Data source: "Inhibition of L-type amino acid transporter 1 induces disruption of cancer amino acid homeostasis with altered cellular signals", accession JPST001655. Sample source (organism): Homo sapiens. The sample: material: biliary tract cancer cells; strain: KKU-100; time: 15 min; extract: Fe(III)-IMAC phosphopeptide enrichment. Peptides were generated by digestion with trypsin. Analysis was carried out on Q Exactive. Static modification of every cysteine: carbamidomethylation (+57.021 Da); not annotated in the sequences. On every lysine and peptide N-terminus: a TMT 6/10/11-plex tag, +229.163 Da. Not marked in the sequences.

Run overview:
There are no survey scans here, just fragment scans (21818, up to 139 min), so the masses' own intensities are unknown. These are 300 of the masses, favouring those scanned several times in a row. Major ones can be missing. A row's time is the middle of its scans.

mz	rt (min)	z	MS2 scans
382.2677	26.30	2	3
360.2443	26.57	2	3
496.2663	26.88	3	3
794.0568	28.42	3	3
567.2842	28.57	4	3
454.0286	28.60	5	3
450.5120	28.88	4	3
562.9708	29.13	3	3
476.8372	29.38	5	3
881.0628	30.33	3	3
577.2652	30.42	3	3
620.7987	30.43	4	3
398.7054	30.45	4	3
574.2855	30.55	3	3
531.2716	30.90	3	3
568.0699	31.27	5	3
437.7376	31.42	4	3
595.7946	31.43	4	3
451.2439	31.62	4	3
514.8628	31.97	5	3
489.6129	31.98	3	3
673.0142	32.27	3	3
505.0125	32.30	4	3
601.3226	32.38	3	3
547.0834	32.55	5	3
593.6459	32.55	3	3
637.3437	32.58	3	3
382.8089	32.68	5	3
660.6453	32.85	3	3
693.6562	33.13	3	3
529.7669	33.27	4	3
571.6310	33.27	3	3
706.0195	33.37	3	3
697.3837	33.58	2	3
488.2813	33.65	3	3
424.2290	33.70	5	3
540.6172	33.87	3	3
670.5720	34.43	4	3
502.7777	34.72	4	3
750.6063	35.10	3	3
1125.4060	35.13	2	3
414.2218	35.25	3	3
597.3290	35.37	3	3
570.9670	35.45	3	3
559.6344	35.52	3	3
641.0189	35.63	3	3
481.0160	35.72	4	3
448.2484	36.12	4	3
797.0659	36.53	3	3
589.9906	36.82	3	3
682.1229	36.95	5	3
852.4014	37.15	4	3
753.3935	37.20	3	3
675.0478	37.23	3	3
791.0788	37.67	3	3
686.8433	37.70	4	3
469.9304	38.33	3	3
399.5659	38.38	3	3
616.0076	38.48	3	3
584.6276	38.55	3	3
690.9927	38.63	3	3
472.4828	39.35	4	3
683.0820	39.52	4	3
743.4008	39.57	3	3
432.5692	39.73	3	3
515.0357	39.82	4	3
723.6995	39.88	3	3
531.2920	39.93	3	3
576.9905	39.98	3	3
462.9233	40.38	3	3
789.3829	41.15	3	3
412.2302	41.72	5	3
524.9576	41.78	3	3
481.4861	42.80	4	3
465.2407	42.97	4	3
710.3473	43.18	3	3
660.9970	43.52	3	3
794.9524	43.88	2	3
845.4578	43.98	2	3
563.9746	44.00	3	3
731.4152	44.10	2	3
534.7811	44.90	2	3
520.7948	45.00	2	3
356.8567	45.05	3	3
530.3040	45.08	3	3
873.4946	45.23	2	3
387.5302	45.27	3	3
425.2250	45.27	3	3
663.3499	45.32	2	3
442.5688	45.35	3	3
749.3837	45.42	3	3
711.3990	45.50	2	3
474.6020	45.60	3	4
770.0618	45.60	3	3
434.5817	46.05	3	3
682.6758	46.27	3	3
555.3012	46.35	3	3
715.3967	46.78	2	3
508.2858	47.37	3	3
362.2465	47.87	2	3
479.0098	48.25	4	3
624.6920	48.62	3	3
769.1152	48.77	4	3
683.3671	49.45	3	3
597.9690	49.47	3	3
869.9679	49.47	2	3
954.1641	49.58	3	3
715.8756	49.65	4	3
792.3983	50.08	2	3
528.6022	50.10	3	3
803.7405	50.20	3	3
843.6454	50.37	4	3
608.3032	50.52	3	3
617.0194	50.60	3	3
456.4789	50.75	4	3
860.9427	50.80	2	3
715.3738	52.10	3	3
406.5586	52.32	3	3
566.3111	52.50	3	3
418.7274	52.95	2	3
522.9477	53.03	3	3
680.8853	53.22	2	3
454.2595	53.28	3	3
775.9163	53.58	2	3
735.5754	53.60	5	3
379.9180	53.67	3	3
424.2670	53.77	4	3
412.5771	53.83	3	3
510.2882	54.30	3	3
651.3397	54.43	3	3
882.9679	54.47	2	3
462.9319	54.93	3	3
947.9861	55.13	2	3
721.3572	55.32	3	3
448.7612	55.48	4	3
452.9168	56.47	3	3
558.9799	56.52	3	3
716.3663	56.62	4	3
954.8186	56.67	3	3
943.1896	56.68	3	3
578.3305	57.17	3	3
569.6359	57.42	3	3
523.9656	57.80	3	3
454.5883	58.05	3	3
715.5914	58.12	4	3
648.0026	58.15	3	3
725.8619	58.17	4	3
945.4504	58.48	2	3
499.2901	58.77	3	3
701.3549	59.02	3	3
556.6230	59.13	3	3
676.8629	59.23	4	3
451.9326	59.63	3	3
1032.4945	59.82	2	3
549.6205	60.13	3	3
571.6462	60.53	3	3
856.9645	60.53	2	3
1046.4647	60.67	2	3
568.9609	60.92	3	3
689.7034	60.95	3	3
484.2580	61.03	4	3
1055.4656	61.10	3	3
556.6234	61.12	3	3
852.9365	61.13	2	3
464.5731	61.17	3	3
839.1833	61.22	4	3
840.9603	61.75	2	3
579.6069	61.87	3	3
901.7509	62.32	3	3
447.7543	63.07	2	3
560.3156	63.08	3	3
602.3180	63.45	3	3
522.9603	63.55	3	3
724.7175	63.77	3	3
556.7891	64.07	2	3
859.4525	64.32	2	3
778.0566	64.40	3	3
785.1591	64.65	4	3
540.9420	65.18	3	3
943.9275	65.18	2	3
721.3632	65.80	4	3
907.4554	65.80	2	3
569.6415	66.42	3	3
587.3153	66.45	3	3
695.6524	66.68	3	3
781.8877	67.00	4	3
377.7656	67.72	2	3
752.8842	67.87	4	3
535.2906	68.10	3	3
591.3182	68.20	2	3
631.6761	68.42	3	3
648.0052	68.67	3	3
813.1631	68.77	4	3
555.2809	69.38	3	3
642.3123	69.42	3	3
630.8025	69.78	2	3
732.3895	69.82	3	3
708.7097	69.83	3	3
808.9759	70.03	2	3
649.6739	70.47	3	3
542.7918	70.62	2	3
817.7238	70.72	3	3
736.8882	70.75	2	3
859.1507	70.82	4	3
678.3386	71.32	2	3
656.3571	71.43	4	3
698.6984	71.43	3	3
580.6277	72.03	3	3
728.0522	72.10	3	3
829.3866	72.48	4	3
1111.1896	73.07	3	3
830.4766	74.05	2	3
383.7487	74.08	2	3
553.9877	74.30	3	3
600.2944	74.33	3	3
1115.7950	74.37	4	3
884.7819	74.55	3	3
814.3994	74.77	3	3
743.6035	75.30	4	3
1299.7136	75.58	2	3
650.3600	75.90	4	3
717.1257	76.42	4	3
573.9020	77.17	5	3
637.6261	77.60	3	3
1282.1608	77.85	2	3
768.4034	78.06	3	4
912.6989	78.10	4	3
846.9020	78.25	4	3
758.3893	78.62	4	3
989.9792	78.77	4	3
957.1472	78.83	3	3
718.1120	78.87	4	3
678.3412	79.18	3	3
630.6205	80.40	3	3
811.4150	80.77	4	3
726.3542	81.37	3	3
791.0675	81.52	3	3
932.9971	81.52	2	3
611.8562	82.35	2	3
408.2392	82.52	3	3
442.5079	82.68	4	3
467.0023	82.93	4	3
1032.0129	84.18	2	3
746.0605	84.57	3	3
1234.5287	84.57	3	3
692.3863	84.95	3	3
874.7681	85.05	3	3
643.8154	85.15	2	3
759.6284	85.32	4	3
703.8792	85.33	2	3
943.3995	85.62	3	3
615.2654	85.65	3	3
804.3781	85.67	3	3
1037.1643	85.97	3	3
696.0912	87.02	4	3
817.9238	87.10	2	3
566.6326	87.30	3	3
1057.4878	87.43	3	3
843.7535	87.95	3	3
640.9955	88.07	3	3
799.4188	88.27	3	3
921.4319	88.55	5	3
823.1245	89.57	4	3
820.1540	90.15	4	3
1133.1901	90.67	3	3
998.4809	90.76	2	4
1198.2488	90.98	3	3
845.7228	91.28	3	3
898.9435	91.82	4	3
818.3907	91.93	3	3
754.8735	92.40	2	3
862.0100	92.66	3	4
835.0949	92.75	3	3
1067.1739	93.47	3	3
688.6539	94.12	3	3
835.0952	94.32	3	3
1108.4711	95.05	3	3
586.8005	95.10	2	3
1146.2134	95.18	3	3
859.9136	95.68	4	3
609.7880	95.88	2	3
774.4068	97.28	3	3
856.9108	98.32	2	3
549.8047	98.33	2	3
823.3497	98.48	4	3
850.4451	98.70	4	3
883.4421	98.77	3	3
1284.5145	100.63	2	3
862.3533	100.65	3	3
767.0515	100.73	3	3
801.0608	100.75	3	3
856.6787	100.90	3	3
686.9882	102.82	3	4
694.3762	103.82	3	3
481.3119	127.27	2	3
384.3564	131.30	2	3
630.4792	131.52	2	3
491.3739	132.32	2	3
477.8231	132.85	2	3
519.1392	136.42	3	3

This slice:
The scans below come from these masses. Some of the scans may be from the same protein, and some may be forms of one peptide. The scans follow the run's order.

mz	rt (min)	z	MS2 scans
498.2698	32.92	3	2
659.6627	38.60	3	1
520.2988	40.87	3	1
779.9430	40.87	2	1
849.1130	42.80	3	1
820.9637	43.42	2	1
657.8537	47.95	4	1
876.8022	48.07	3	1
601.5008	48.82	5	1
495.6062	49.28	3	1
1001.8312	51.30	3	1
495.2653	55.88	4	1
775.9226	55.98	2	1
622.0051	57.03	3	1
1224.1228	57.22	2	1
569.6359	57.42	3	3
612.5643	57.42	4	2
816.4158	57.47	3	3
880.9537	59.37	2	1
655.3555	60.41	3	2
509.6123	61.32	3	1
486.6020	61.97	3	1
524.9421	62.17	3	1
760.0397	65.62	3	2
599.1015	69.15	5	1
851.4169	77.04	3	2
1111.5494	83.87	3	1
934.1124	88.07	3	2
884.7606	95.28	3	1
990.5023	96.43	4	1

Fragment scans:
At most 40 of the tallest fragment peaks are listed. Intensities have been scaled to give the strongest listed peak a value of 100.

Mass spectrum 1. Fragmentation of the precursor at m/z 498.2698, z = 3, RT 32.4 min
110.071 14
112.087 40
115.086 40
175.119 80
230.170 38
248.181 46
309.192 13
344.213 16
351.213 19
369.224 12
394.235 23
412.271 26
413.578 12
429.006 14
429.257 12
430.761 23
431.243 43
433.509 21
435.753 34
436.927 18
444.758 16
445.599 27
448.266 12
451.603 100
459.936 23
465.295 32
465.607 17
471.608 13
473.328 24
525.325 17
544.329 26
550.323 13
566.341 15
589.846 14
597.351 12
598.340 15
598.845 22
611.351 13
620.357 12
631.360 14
Peak identities: 175.119 is y1, 525.325 is y4, 344.213 is b1, 431.243 is b2, 544.329 is b3, 631.360 is b4, 394.235 is b5^2+, 435.753 is b6-H3PO4^2+, 465.607 is prec-H3PO4^3+, 351.213 is int PPR, 112.087 is imm. R-NH3, 230.170 is tag ion
Plausible peptides:
1. NSISRT(ph)PPRR (confidence 98%)
From: Katanin p80 WD40 repeat-containing subunit B1 (KATNB1, Q9BVA0)

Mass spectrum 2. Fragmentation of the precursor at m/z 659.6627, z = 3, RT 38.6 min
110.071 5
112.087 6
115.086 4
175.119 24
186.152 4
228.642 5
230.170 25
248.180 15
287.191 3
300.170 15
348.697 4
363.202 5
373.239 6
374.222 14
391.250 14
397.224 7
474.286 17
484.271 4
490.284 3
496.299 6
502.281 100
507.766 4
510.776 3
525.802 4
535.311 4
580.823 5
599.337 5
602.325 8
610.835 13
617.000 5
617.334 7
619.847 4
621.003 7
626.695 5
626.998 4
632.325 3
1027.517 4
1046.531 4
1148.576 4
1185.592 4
Peak identities: 175.119 is y1, 287.191 is b1, 374.222 is b2, 502.281 is b3, 599.337 is b4, 484.271 is b3-H2O, 474.286 is a3, 626.998 is prec-H3PO4^3+, 363.202 is int PPPA, 112.087 is imm. R-NH3, 230.170 is tag ion
Plausible peptides:
1. GSQPPPAAESQSS(ph)LRR (confidence 35%)
2. GSQPPPAAESQS(ph)SLRR (confidence 30%)
3. GSQPPPAAES(ph)QSSLRR (confidence 25%)
From: Band 4.1-like protein 2 (EPB41L2, O43491)

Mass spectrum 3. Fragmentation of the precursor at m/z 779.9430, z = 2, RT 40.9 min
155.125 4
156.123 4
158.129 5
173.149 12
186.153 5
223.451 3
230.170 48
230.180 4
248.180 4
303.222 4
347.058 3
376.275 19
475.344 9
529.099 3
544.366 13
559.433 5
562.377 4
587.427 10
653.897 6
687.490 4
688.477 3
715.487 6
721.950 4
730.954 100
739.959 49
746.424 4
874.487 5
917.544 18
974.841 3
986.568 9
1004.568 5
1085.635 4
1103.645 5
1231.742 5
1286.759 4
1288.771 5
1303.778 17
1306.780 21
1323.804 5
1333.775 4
Peak identities: 376.275 is y1, 475.344 is y2, 587.427 is b1, 715.487 is b2, 917.544 is b4, 544.366 is y3-H3PO4, 746.424 is y5-H3PO4, 874.487 is y6-H3PO4, 986.568 is b5-H3PO4, 1085.635 is b6-H3PO4, 559.433 is a1, 687.490 is a2, 730.954 is prec-H3PO4^2+, 230.170 is tag ion
Plausible peptides:
1. KQSDS(ph)VK (confidence 95%)
From: Small EDRK-rich factor 2 (SERF2, P84101)

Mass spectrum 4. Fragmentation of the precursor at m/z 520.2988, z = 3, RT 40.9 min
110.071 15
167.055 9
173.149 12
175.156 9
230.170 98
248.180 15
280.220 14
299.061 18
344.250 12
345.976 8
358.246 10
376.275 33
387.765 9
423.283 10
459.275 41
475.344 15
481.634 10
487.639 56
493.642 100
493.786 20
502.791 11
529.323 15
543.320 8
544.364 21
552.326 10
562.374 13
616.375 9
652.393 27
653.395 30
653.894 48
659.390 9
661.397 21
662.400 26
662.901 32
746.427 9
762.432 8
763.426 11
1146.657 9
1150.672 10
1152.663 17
Peak identities: 376.275 is y1, 475.344 is y2, 358.246 is b2^2+, 459.275 is b4^2+, 544.364 is y3-H3PO4, 659.390 is y4-H3PO4, 746.427 is y5-H3PO4, 493.786 is b5-H3PO4^2+, 543.320 is b6-H3PO4^2+, 487.639 is prec-H3PO4^3+, 230.170 is tag ion
Plausible peptides:
1. KQSDS(ph)VK (confidence 95%)
From: Small EDRK-rich factor 2 (SERF2, P84101)

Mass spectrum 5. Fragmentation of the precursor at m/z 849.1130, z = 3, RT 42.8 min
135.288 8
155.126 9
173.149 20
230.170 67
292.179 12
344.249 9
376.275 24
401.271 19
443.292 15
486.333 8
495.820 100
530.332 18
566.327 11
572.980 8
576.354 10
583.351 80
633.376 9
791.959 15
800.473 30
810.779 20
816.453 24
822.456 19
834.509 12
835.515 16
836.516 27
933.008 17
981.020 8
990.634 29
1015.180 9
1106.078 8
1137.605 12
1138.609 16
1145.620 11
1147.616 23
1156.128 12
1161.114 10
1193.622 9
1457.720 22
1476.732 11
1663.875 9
Peak identities: 376.275 is y1, 576.354 is y3, 990.634 is y5, 495.820 is y5^2+, 933.008 is y15^2+, 443.292 is b2, 583.351 is b4-H3PO4, 292.179 is b4-H3PO4^2+, 1457.720 is b14-H3PO4, 486.333 is a3, 816.453 is prec-H3PO4^3+, 230.170 is tag ion
Plausible peptides:
1. GRAS(ph)PGGVSTSSSDGKAEK (confidence 90%)
From: Atrophin-1 (ATN1, P54259)

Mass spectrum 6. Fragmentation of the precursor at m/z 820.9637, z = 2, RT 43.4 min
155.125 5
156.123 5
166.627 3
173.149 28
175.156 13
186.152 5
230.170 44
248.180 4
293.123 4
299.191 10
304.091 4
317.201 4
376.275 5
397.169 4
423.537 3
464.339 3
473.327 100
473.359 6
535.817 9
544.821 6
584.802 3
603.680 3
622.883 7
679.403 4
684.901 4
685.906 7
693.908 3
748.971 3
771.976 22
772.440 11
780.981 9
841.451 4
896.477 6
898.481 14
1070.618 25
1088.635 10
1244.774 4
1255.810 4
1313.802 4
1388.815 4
Peak identities: 376.275 is y1, 473.327 is y2, 622.883 is y7^2+, 397.169 is b1, 584.802 is b6^2+, 1070.618 is b6-H3PO4, 535.817 is b6-H3PO4^2+, 771.976 is prec-H3PO4^2+, 772.440 is int PTKTD, 230.170 is tag ion
Plausible peptides:
1. S(ph)PTKTDPK (confidence 90%)
From: DBIRD complex subunit ZNF326 (ZNF326, Q5BKZ1)

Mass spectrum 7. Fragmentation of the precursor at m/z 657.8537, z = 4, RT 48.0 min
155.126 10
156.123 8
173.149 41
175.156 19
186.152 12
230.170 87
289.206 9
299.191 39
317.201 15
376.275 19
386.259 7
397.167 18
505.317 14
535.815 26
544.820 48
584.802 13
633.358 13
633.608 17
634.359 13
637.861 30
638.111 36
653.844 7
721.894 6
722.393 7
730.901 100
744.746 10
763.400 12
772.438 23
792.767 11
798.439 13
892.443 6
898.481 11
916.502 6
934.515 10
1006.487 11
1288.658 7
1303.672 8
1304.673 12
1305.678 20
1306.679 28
Compared with scan 6, this peptide measures about 987.47 Da heavier. Recurring here: that scan's b1, b6^2+ and y1.
Peak identities: 376.275 is y1, 505.317 is y2, 634.359 is y3, 763.400 is y4, 892.443 is y5, 1006.487 is y6, 730.901 is y8^2+, 744.746 is y13^3+, 397.167 is b1, 584.802 is b6^2+, 721.894 is y8-H2O^2+, 722.393 is y8-NH3^2+, 934.515 is b4-H2O, 535.815 is b6-H3PO4^2+, 633.358 is prec-H3PO4^4+, 772.438 is int PTKTD, 230.170 is tag ion, 633.608 is prec-H3PO4^4+ M+1
Plausible peptides:
1. S(ph)PTKTDPKNEEEEK (confidence 95%)
From: DBIRD complex subunit ZNF326 (ZNF326, Q5BKZ1)

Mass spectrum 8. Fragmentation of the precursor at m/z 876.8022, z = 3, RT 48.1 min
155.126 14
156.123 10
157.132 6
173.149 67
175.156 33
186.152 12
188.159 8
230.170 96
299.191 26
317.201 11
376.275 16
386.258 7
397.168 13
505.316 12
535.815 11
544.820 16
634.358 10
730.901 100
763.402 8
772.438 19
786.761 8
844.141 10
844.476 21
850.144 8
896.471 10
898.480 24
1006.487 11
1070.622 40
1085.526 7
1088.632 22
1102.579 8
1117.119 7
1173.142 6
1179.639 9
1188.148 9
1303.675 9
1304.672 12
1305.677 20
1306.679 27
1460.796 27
The same neutral mass as scan 7, in a different charge state and at about the same time. The peaks in common include that scan's b1, y1, y2, y3, y4, y6 and y8^2+.
Peak identities: 376.275 is y1, 505.316 is y2, 634.358 is y3, 763.402 is y4, 1006.487 is y6, 1460.796 is y8, 730.901 is y8^2+, 397.168 is b1, 1070.622 is b6-H3PO4, 535.815 is b6-H3PO4^2+, 844.141 is prec-H3PO4^3+, 772.438 is int PTKTD, 230.170 is tag ion, 844.476 is prec-H3PO4^3+ M+1
Plausible peptides:
1. S(ph)PTKTDPKNEEEEK (confidence 95%)
From: DBIRD complex subunit ZNF326 (ZNF326, Q5BKZ1)

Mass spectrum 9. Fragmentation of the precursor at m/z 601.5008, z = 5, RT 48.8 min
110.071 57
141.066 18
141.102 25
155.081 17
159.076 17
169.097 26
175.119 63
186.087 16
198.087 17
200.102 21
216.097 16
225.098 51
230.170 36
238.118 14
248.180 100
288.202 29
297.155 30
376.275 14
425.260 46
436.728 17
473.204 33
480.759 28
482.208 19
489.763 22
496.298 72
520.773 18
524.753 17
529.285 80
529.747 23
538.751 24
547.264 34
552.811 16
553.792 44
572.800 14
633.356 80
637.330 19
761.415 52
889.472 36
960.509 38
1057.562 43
Peak identities: 175.119 is y1, 288.202 is y2, 425.260 is y3, 496.298 is y4, 633.356 is y5, 761.415 is y6, 889.472 is y7, 960.509 is y8, 480.759 is y8^2+, 1057.562 is y9, 529.285 is y9^2+, 572.800 is y10^2+, 482.208 is b7^2+, 538.751 is b8^2+, 436.728 is y7-NH3^2+, 520.773 is y9-NH3^2+, 473.204 is b7-H2O^2+, 489.763 is b8-H3PO4^2+, 529.747 is b8-H2O^2+, 553.792 is b9-H3PO4^2+, 141.066 is int AS-H2O, 141.102 is int PA-CO, 159.076 is int AS, 169.097 is int PA, 186.087 is int GAG, 198.087 is int GTG-H2O, 200.102 is int AQ, 216.097 is int GTG, 225.098 is int HS, 297.155 is int PAQ, 110.071 is imm. H, 230.170 is tag ion
Plausible peptides:
1. SHSS(ph)PASLQLGTGAGAAGSPAQQHAHLR (confidence 35%)
2. S(ph)HSSPASLQLGTGAGAAGSPAQQHAHLR (confidence 35%)
3. SHS(ph)SPASLQLGTGAGAAGSPAQQHAHLR (confidence 15%)
From: WW domain-containing transcription regulator protein 1 (WWTR1, Q9GZV5)

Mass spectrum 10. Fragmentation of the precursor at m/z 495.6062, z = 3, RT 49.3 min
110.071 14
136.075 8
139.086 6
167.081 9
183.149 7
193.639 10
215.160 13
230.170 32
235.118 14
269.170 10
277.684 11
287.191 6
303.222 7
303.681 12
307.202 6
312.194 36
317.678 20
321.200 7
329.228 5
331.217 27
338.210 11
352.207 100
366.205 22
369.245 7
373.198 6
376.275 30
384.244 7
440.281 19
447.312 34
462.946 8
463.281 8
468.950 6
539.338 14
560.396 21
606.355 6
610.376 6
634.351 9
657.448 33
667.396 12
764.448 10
Peak identities: 376.275 is y1, 539.338 is y2, 610.376 is y3, 667.396 is y4, 764.448 is y5, 193.639 is b1^2+, 277.684 is b3^2+, 440.281 is b2-NH3, 269.170 is b3-NH3^2+, 312.194 is b4-H3PO4^2+, 462.946 is prec-H3PO4^3+, 136.075 is imm. Y, 230.170 is tag ion, 463.281 is prec-H3PO4^3+ M+1
Plausible peptides:
1. RAPS(ph)PGAYK (confidence 99%)
From: Atrophin-1 (ATN1, P54259)

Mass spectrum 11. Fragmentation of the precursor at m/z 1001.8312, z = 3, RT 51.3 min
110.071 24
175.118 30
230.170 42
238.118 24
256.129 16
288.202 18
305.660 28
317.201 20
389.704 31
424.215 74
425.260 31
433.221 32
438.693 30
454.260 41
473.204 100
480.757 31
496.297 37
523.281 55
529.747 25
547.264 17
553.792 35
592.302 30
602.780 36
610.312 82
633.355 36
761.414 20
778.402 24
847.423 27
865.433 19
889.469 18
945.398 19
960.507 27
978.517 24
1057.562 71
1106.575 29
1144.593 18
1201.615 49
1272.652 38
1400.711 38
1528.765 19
Peak identities: 175.118 is y1, 288.202 is y2, 425.260 is y3, 496.297 is y4, 633.355 is y5, 761.414 is y6, 889.469 is y7, 960.507 is y8, 480.757 is y8^2+, 1057.562 is y9, 1144.593 is y10, 1201.615 is y11, 1272.652 is y12, 1400.711 is y14, 1528.765 is y16, 317.201 is b1, 454.260 is b2, 438.693 is b6^2+, 602.780 is b9^2+, 592.302 is y11-H2O^2+, 523.281 is b3-H2O, 610.312 is b4-H3PO4, 305.660 is b4-H3PO4^2+, 778.402 is b6-H3PO4, 389.704 is b6-H3PO4^2+, 865.433 is b7-H3PO4, 945.398 is b7-H2O, 433.221 is b7-H3PO4^2+, 473.204 is b7-H2O^2+, 978.517 is b8-H3PO4, 529.747 is b8-H2O^2+, 1106.575 is b9-H3PO4, 553.792 is b9-H3PO4^2+, 238.118 is int PAS-H2O, 256.129 is int PAS, 110.071 is imm. H, 230.170 is tag ion
Plausible peptides:
1. SHSS(ph)PASLQLGTGAGAAGSPAQQHAHLR (confidence 75%)
2. SHS(ph)SPASLQLGTGAGAAGSPAQQHAHLR (confidence 20%)
From: WW domain-containing transcription regulator protein 1 (WWTR1, Q9GZV5)

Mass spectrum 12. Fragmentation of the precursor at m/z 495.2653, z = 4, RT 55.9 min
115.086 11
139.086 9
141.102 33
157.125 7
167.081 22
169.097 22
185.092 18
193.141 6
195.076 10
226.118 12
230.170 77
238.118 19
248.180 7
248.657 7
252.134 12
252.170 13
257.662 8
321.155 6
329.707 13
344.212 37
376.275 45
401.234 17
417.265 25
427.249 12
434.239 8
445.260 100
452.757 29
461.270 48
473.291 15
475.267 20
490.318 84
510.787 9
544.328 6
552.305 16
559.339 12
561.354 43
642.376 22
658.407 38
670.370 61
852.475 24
Peak identities: 376.275 is y1, 490.318 is y2, 561.354 is y3, 658.407 is y4, 329.707 is y4^2+, 344.212 is b1, 445.260 is b2, 670.370 is b4, 473.291 is y2-NH3, 544.328 is y3-NH3, 427.249 is b2-H2O, 852.475 is b6-H3PO4, 417.265 is a2, 642.376 is a4, 141.102 is int PA-CO, 169.097 is int PA, 226.118 is int PQ, 230.170 is tag ion
Plausible peptides:
1. NTPQLS(ph)PATTPANK (confidence 98%)
From: GTPase-activating protein and VPS9 domain-containing protein 1 (GAPVD1, Q14C86)

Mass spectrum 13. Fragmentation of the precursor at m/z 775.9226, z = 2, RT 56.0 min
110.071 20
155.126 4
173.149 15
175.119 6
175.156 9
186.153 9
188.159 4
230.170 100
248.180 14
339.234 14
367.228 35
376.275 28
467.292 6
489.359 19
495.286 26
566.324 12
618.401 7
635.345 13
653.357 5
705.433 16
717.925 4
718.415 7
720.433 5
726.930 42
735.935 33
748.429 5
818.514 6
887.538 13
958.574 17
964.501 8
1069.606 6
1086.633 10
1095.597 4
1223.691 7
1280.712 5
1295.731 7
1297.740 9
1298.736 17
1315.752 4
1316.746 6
Peak identities: 376.275 is y1, 489.359 is y2, 618.401 is y3, 705.433 is y4, 818.514 is y5, 367.228 is b1, 495.286 is b2, 566.324 is b3, 887.538 is y6-H3PO4, 958.574 is y7-H3PO4, 1086.633 is y8-H3PO4, 635.345 is b4-H3PO4, 748.429 is b5-H3PO4, 964.501 is b7-H3PO4, 339.234 is a1, 467.292 is a2, 726.930 is prec-H3PO4^2+, 110.071 is imm. H, 230.170 is tag ion
Plausible peptides:
1. HQAS(ph)ISELK (confidence 95%)
From: Band 4.1-like protein 2 (EPB41L2, O43491)

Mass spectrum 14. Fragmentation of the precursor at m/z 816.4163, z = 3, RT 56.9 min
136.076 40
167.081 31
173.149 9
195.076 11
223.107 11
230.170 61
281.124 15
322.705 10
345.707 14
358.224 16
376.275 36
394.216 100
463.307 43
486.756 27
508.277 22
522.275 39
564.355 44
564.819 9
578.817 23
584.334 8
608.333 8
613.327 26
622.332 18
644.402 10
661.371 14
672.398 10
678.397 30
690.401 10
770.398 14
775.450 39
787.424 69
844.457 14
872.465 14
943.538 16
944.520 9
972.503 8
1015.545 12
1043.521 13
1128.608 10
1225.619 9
Peak identities: 376.275 is y1, 463.307 is y2, 564.355 is y3, 678.397 is y4, 775.450 is y5, 672.398 is b4, 787.424 is b5, 394.216 is b5^2+, 972.503 is b8, 486.756 is b8^2+, 522.275 is b9^2+, 578.817 is b10^2+, 661.371 is y4-NH3, 943.538 is y7-H2O, 944.520 is y7-NH3, 584.334 is b3-NH3, 770.398 is b5-NH3, 613.327 is b11-H3PO4^2+, 644.402 is a4, 136.076 is imm. Y, 230.170 is tag ion
Plausible peptides:
1. RSQAN(deam)GAGALS(ph)YVSPNTSK (confidence 90%)
From: Poly(A)-specific ribonuclease PARN (PARN, O95453)

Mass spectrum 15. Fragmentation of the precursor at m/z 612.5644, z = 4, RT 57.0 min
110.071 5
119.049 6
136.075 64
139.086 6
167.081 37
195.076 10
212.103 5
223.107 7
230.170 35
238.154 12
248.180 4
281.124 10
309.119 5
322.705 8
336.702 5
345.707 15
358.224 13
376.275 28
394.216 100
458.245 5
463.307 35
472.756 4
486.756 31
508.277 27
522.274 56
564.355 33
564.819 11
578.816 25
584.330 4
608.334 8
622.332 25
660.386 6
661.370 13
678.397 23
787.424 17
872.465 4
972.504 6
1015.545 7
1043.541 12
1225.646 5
Same neutral mass as scan 14, in a different charge state and at about the same time. Recurring here: scan 14's b8, b8^2+, b9^2+, b10^2+, y1, y2, y3 and y4.
Peak identities: 376.275 is y1, 463.307 is y2, 564.355 is y3, 678.397 is y4, 336.702 is b4^2+, 787.424 is b5, 394.216 is b5^2+, 458.245 is b7^2+, 972.504 is b8, 486.756 is b8^2+, 1043.541 is b9, 522.274 is b9^2+, 578.816 is b10^2+, 660.386 is y4-H2O, 661.370 is y4-NH3, 584.330 is b3-NH3, 1225.646 is b11-H3PO4, 1015.545 is a9, 212.103 is int PN, 136.075 is imm. Y, 230.170 is tag ion
Plausible peptides:
1. RSQAN(deam)GAGALS(ph)YVSPNTSK (confidence 90%)
From: Poly(A)-specific ribonuclease PARN (PARN, O95453)

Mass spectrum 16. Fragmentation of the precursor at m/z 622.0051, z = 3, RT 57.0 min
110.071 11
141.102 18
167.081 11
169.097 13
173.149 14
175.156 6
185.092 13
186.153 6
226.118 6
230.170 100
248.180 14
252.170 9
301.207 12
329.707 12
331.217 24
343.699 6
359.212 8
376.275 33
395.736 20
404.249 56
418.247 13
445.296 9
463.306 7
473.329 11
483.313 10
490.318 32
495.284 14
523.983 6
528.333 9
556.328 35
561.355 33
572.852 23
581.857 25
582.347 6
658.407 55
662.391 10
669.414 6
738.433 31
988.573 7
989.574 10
Compared with scan 12, the neutral mass is about 114.04 Da lighter. The peaks in common include that scan's y1, y2, y3, y4 and y4^2+. Shifted by that mass: scan 12's b2 to 331.217 (b1 here), b4 to 556.328 (b3 here).
Peak identities: 376.275 is y1, 490.318 is y2, 561.355 is y3, 658.407 is y4, 329.707 is y4^2+, 331.217 is b1, 556.328 is b3, 669.414 is b4, 738.433 is b5-H3PO4, 528.333 is a3, 230.170 is tag ion
Plausible peptides:
1. TPQLS(ph)PATTPANK (confidence 98%)
From: GTPase-activating protein and VPS9 domain-containing protein 1 (GAPVD1, Q14C86)

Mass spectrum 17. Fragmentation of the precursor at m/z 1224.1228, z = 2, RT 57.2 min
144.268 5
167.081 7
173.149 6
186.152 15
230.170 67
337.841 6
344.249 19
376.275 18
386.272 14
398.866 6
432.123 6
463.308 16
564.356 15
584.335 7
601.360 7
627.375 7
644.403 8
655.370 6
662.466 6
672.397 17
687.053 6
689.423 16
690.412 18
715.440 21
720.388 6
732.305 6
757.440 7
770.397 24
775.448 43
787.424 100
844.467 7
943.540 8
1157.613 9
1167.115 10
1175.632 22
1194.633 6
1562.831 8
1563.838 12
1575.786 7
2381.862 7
Peak identities: 376.275 is y1, 463.308 is y2, 564.356 is y3, 775.448 is y5, 386.272 is b1, 601.360 is b3, 672.397 is b4, 757.440 is y5-H2O, 844.467 is y6-H3PO4, 943.540 is y7-H3PO4, 1562.831 is y14-H3PO4, 584.335 is b3-NH3, 655.370 is b4-NH3, 787.424 is b14-H3PO4^2+, 644.403 is a4, 230.170 is tag ion, 1563.838 is y14-H3PO4 M+1
Plausible peptides:
1. RSQANGAGALSYVS(ph)PNTSK as its M+1 isotope (confidence 60%)
2. RSQAN(deam)GAGALS(ph)YVSPNTSK (confidence 35%)
From: Poly(A)-specific ribonuclease PARN (PARN, O95453)

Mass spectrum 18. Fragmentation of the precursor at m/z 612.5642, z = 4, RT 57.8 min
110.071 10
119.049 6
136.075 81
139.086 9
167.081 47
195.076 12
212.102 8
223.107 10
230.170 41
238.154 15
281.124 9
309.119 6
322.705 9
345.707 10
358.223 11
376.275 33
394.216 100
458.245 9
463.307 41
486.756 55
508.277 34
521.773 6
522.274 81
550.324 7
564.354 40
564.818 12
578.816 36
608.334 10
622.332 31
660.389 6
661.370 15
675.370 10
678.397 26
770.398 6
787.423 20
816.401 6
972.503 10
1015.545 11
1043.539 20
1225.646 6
The same neutral mass as scan 14, in a different charge state. A modification may sit on another residue here, which would move the fragments between the two sites. Shared peaks include that scan's b8, b8^2+, b9^2+, b10^2+, y1, y2, y3 and y4.
Peak identities: 376.275 is y1, 463.307 is y2, 564.354 is y3, 678.397 is y4, 787.423 is b5, 394.216 is b5^2+, 458.245 is b7^2+, 972.503 is b8, 486.756 is b8^2+, 1043.539 is b9, 522.274 is b9^2+, 578.816 is b10^2+, 622.332 is b11^2+, 660.389 is y4-H2O, 661.370 is y4-NH3, 770.398 is b5-NH3, 1225.646 is b11-H2O, 1015.545 is a9, 212.102 is int PN, 136.075 is imm. Y, 230.170 is tag ion
Plausible peptides:
1. RSQAN(deam)GAGALSY(ph)VSPNTSK (confidence 85%)
2. other (confidence 15%)
From: Poly(A)-specific ribonuclease PARN (PARN, O95453)

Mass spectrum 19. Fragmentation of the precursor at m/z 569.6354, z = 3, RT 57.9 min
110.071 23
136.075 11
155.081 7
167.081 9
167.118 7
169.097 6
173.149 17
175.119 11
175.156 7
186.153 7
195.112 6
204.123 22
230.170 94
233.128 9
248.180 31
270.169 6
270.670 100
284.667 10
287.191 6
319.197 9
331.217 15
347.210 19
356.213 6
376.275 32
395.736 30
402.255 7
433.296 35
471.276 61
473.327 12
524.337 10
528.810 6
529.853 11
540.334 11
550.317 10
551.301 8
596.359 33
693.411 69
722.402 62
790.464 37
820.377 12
Peak identities: 376.275 is y1, 433.296 is y2, 596.359 is y3, 693.411 is y4, 347.210 is y4^2+, 790.464 is y5, 395.736 is y5^2+, 331.217 is b1, 402.255 is b2, 820.377 is b6, 471.276 is b3-H3PO4, 722.402 is b6-H3PO4, 155.081 is int PG, 167.118 is int PP-CO, 195.112 is int PP, 136.075 is imm. Y, 230.170 is tag ion
Plausible peptides:
1. TAS(ph)PPGPPPYGK (confidence 99%)
From: Atrophin-1 (ATN1, P54259)

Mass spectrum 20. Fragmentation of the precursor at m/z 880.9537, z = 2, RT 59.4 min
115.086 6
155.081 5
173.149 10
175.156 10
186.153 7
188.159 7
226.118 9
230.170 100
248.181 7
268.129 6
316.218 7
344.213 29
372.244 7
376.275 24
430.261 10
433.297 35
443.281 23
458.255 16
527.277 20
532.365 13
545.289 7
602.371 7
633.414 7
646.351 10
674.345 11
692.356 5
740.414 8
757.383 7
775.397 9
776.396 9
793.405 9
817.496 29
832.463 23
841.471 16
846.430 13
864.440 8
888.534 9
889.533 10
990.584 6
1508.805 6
Peak identities: 376.275 is y1, 433.297 is y2, 532.365 is y3, 633.414 is y4, 817.496 is y6, 888.534 is y7, 344.213 is b1, 458.255 is b2, 545.289 is b3, 692.356 is b4, 527.277 is b3-H2O, 674.345 is b4-H2O, 775.397 is b5-H3PO4, 846.430 is b6-H3PO4, 316.218 is a1, 430.261 is a2, 230.170 is tag ion, 776.396 is b5-H3PO4 M+1, 889.533 is y7 M+1
Plausible peptides:
1. NNSFT(ph)APSTVGK (confidence 90%)
2. NNSFTAPS(ph)TVGK (confidence 5%)
From: Poly(A)-specific ribonuclease PARN (PARN, O95453)

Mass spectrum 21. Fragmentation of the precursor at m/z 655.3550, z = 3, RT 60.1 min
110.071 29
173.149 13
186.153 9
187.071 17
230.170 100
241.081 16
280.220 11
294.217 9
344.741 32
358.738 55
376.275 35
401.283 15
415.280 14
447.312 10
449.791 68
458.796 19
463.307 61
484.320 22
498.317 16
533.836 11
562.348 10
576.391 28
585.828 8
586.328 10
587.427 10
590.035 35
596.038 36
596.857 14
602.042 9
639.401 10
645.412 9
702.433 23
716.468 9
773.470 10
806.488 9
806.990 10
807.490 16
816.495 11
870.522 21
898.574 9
Peak identities: 376.275 is y1, 463.307 is y2, 576.391 is y3, 587.427 is b1, 294.217 is b1^2+, 716.468 is b2, 358.738 is b2^2+, 415.280 is b3^2+, 645.412 is y4-H3PO4, 702.433 is y5-H3PO4, 773.470 is y6-H3PO4, 870.522 is y7-H3PO4, 898.574 is b4-H3PO4, 449.791 is b4-H3PO4^2+, 498.317 is b5-H3PO4^2+, 533.836 is b6-H3PO4^2+, 562.348 is b7-H3PO4^2+, 230.170 is tag ion
Plausible peptides:
1. KELS(ph)PAGS(ph)ISK (confidence 99%)
From: Poly(A)-specific ribonuclease PARN (PARN, O95453)

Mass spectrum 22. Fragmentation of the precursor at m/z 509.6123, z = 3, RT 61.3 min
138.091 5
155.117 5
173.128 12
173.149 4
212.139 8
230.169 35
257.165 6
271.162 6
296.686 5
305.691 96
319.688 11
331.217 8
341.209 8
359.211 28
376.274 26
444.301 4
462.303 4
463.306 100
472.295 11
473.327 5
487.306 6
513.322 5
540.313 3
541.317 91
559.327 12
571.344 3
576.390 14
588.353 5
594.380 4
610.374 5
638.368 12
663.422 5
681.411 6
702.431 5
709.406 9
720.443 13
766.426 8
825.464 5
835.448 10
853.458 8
Compared with scan 21, the neutral mass is about 437.23 Da lighter. Shared peaks include that scan's y1, y2 and y3.
Peak identities: 376.274 is y1, 463.306 is y2, 576.390 is y3, 663.422 is y4, 720.443 is y5, 359.211 is b1, 472.295 is b2, 702.431 is y5-H2O, 541.317 is b3-H3PO4, 638.368 is b4-H3PO4, 709.406 is b5-H3PO4, 766.426 is b6-H3PO4, 853.458 is b7-H3PO4, 331.217 is a1, 444.301 is a2, 230.169 is tag ion
Plausible peptides:
1. ELS(ph)PAGSISK (confidence 99%)
From: Poly(A)-specific ribonuclease PARN (PARN, O95453)

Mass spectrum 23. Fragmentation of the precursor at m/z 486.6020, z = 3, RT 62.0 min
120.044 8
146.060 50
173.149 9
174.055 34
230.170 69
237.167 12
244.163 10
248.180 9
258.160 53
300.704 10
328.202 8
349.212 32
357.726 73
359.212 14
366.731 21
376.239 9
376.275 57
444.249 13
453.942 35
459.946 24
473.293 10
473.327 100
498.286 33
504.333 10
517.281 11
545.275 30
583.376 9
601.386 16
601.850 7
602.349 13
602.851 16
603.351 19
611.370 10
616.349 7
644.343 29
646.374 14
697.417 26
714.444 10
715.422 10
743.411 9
Peak identities: none
Plausible peptides: no confident match

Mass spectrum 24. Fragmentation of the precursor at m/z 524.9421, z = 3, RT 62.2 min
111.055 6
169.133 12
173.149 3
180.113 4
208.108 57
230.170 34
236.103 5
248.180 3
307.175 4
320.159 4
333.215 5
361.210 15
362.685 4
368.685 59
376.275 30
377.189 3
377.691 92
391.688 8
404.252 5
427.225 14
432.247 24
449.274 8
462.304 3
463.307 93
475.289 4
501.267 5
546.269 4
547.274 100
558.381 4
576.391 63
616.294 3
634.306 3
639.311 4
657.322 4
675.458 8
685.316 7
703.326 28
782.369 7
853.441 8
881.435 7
Peak identities: none
Plausible peptides: none found

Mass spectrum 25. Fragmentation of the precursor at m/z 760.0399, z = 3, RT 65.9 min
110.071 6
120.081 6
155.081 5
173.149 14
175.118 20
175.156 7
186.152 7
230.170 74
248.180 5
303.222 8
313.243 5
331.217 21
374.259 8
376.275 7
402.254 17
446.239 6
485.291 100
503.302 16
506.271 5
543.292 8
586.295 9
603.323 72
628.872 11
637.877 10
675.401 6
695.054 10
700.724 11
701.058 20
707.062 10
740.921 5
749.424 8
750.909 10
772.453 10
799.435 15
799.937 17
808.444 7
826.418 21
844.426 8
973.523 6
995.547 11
Peak identities: 175.118 is y1, 506.271 is y4, 603.323 is y5, 331.217 is b1, 402.254 is b2, 586.295 is y5-NH3, 826.418 is y8-H3PO4, 750.909 is y12-H3PO4^2+, 799.435 is y13-H3PO4^2+, 485.291 is b3-H3PO4, 628.872 is b8-H3PO4^2+, 303.222 is a1, 374.259 is a2, 155.081 is int PG, 675.401 is int PGYK, 772.453 is int PPGYK, 120.081 is imm. F, 230.170 is tag ion, 799.937 is y13-H3PO4^2+ M+1
Plausible peptides:
1. TAT(ph)PPGYKPGS(ph)PPSFR (confidence 98%)
From: Atrophin-1 (ATN1, P54259)

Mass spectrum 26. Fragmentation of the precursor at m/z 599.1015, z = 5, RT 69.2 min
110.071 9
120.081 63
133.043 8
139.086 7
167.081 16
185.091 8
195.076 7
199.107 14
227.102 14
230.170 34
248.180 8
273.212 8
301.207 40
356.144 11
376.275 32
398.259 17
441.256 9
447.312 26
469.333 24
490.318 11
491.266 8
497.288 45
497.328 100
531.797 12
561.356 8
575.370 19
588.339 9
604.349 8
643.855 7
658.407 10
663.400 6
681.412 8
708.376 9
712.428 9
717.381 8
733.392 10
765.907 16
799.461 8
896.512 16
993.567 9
Peak identities: 376.275 is y1, 490.318 is y2, 561.356 is y3, 658.407 is y4, 491.266 is b3, 604.349 is b4, 733.392 is b5, 230.170 is tag ion
Plausible peptides:
1. SSSLEM(ox)T(ph)PYNTPQLSPATTPANK as its M+2 isotope (confidence 35%)
2. SSSLEM(ox)TPY(ph)NTPQLSPATTPANK as its M+2 isotope (confidence 15%)
3. SSSLEM(ox)TPYNTPQLS(ph)PATTPANK as its M+2 isotope (confidence 15%)
4. SSSLEM(ox)TPYNT(ph)PQLSPATTPANK as its M+2 isotope (confidence 10%)
5. other (confidence 25%)
From: GTPase-activating protein and VPS9 domain-containing protein 1 (GAPVD1, Q14C86), if the peptide is right

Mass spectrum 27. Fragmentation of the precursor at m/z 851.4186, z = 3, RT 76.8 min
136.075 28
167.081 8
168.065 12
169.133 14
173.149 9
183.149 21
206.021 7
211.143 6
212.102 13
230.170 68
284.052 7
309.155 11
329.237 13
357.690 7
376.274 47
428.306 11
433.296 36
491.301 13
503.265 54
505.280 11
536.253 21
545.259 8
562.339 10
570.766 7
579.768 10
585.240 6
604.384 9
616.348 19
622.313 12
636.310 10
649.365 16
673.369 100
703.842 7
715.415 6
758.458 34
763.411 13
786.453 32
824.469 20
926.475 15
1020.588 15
Peak identities: 376.274 is y1, 491.301 is y2, 604.384 is y3, 824.469 is y5, 1020.588 is y7, 585.240 is b9^2+, 357.690 is b5-H3PO4^2+, 536.253 is b9-H3PO4^2+, 579.768 is b10-H3PO4^2+, 636.310 is b11-H3PO4^2+, 136.075 is imm. Y, 230.170 is tag ion
Plausible peptides:
1. SDRGS(ph)GQGDSLYPVGYLDK (confidence 60%)
2. S(ph)DRGSGQGDSLYPVGYLDK (confidence 35%)
From: ER membrane protein complex subunit 4 (EMC4, Q5J8M3)

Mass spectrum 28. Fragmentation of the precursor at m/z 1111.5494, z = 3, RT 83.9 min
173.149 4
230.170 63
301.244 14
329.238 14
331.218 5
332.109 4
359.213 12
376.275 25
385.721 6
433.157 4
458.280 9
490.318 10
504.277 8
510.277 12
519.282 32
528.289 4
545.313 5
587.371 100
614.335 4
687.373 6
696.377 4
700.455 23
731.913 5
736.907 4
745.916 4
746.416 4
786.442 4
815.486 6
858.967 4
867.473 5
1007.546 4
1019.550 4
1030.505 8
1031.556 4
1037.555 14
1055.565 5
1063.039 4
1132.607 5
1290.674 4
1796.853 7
Peak identities: 376.275 is y1, 490.318 is y2, 587.371 is y3, 700.455 is y4, 815.486 is y5, 1031.556 is y7, 1132.607 is y8, 1290.674 is y10, 359.213 is b1, 458.280 is b2, 545.313 is b3, 614.335 is b4-H3PO4, 385.721 is b5-H3PO4^2+, 1055.565 is b8-H3PO4, 528.289 is b8-H3PO4^2+, 331.218 is a1, 332.109 is int SED, 433.157 is int TSED, 230.170 is tag ion
Plausible peptides:
1. EVSS(ph)RPSTPGLSVVS(ph)GISATSEDIPNK (confidence 45%)
2. EVSS(ph)RPSTPGLS(ph)VVSGISATSEDIPNK (confidence 35%)
3. EVSSRPST(ph)PGLSVVS(ph)GISATSEDIPNK (confidence 5%)
4. other (confidence 15%)
From: GTPase-activating protein and VPS9 domain-containing protein 1 (GAPVD1, Q14C86)

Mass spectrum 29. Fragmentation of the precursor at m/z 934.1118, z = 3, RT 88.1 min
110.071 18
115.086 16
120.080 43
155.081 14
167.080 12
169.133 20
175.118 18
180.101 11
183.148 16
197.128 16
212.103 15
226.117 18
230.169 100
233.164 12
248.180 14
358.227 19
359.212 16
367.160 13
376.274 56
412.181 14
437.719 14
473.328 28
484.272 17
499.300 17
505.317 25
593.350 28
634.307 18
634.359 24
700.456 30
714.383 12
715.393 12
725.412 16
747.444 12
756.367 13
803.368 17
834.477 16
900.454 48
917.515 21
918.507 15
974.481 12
Peak identities: none
Plausible peptides: unknown

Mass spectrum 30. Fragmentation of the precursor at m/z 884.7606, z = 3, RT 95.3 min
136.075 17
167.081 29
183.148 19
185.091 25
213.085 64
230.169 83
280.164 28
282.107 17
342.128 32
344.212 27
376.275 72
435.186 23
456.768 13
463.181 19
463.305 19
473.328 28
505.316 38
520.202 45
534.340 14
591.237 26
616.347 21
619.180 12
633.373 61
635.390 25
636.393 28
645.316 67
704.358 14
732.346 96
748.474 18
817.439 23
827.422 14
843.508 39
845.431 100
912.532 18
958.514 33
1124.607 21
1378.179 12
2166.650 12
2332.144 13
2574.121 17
Peak identities: 376.275 is y1, 505.316 is y2, 633.373 is y3, 843.508 is y5, 344.212 is b1, 645.316 is b3, 732.346 is b4, 845.431 is b5, 958.514 is b6, 616.347 is y3-NH3, 912.532 is y6-H3PO4, 456.768 is y6-H3PO4^2+, 1124.607 is y8-H3PO4, 827.422 is b5-H2O, 817.439 is a5, 185.091 is int PD-CO, 213.085 is int PD, 342.128 is int PDE, 230.169 is tag ion
Plausible peptides:
1. NWDSLIPDEMPDS(ph)PIQEK (confidence 99%)
From: Pericentrin (PCNT, O95613)

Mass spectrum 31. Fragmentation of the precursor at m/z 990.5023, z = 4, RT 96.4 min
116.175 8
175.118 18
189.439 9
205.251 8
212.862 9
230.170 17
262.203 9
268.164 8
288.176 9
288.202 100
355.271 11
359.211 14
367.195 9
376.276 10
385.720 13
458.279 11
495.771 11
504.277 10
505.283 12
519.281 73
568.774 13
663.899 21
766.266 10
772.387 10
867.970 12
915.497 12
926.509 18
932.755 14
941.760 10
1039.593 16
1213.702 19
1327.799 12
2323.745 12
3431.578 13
Peak identities: 175.118 is y1, 288.202 is y2, 1213.702 is y8, 663.899 is y9^2+, 915.497 is y14^2+, 359.211 is b1, 458.279 is b2, 385.720 is b5-H3PO4^2+, 268.164 is int PGL, 926.509 is int PNKIED, 230.170 is tag ion
Plausible peptides:
1. EVS(ph)SRPST(ph)PGLSVVSGISATSEDIPNKIEDLR (confidence 15%)
2. EVSS(ph)RPST(ph)PGLSVVSGISATSEDIPNKIEDLR (confidence 10%)
3. EVS(ph)SRPSTPGLSVVSGIS(ph)ATSEDIPNKIEDLR (confidence 10%)
4. EVS(ph)SRPSTPGLSVVS(ph)GISATSEDIPNKIEDLR (confidence 5%)
5. other (confidence 60%)
From: GTPase-activating protein and VPS9 domain-containing protein 1 (GAPVD1, Q14C86), if the peptide is right

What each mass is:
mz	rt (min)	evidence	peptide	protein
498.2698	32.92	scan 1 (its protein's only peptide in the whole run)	NSISRT(ph)PPRR	KATNB1 (rests on one peptide)
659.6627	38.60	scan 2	GSQPPPAAESQSS(ph)LRR (site uncertain)	EPB41L2
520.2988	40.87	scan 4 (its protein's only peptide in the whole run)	KQSDS(ph)VK	SERF2 (rests on one peptide)
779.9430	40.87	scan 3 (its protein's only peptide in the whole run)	KQSDS(ph)VK	SERF2 (rests on one peptide)
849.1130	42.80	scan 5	GRAS(ph)PGGVSTSSSDGKAEK	ATN1
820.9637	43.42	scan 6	S(ph)PTKTDPK	ZNF326
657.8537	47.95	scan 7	S(ph)PTKTDPKNEEEEK	ZNF326
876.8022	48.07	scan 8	S(ph)PTKTDPKNEEEEK	ZNF326
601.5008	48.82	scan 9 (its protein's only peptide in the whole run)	SHSS(ph)PASLQLGTGAGAAGSPAQQHAHLR (site uncertain)	WWTR1 (rests on one peptide)
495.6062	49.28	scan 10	RAPS(ph)PGAYK	ATN1
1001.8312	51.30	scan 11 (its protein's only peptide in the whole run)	SHSS(ph)PASLQLGTGAGAAGSPAQQHAHLR (site uncertain)	WWTR1 (rests on one peptide)
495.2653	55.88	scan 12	NTPQLS(ph)PATTPANK	GAPVD1
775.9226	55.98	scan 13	HQAS(ph)ISELK	EPB41L2
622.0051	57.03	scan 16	TPQLS(ph)PATTPANK	GAPVD1
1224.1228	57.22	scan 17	RSQANGAGALSYVS(ph)PNTSK as its M+1 isotope (modification uncertain)	PARN
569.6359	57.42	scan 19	TAS(ph)PPGPPPYGK	ATN1
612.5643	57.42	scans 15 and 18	RSQAN(deam)GAGALS(ph)YVSPNTSK	PARN
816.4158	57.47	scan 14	RSQAN(deam)GAGALS(ph)YVSPNTSK	PARN
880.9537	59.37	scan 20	NNSFT(ph)APSTVGK (site uncertain)	PARN
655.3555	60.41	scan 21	KELS(ph)PAGS(ph)ISK	PARN
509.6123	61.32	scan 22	ELS(ph)PAGSISK	PARN
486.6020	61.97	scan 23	no label	-
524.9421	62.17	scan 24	no label	-
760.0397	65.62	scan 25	TAT(ph)PPGYKPGS(ph)PPSFR	ATN1
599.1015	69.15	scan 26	SSSLEM(ox)T(ph)PYNTPQLSPATTPANK as its M+2 isotope (only a guess)	GAPVD1, if the peptide is right
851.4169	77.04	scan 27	SDRGS(ph)GQGDSLYPVGYLDK (site uncertain)	EMC4
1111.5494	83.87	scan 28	EVSS(ph)RPSTPGLSVVS(ph)GISATSEDIPNK (site uncertain)	GAPVD1
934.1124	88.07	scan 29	no label	-
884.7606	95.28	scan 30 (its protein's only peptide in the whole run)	NWDSLIPDEMPDS(ph)PIQEK	PCNT (rests on one peptide)
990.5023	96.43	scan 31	EVS(ph)SRPST(ph)PGLSVVSGISATSEDIPNKIEDLR (only a guess)	GAPVD1, if the peptide is right

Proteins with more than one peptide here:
- Scans 2 and 13: 2 peptides of Band 4.1-like protein 2 (EPB41L2, O43491). These scans cover residues 46-61 and 644-652 of its 1005 residues.
- Scans 5, 10, 19 and 25: 4 peptides of Atrophin-1 (ATN1, P54259). These scans cover residues 31-49 and 630-666 of its 1190 residues.
- Scans 6, 7 and 8: 2 peptides of DBIRD complex subunit ZNF326 (ZNF326, Q5BKZ1). These scans cover residues 270-283 of its 582 residues.
- Scans 12, 16 and 28: 3 peptides of GTPase-activating protein and VPS9 domain-containing protein 1 (GAPVD1, Q14C86). These scans cover residues 461-474 and 755-781 of its 1478 residues. Scans 26 and 31 may belong here too.
- Scans 14, 15, 17, 18, 20, 21 and 22: 4 peptides of Poly(A)-specific ribonuclease PARN (PARN, O95453). These scans cover residues 150-168, 555-566 and 616-626 of its 639 residues.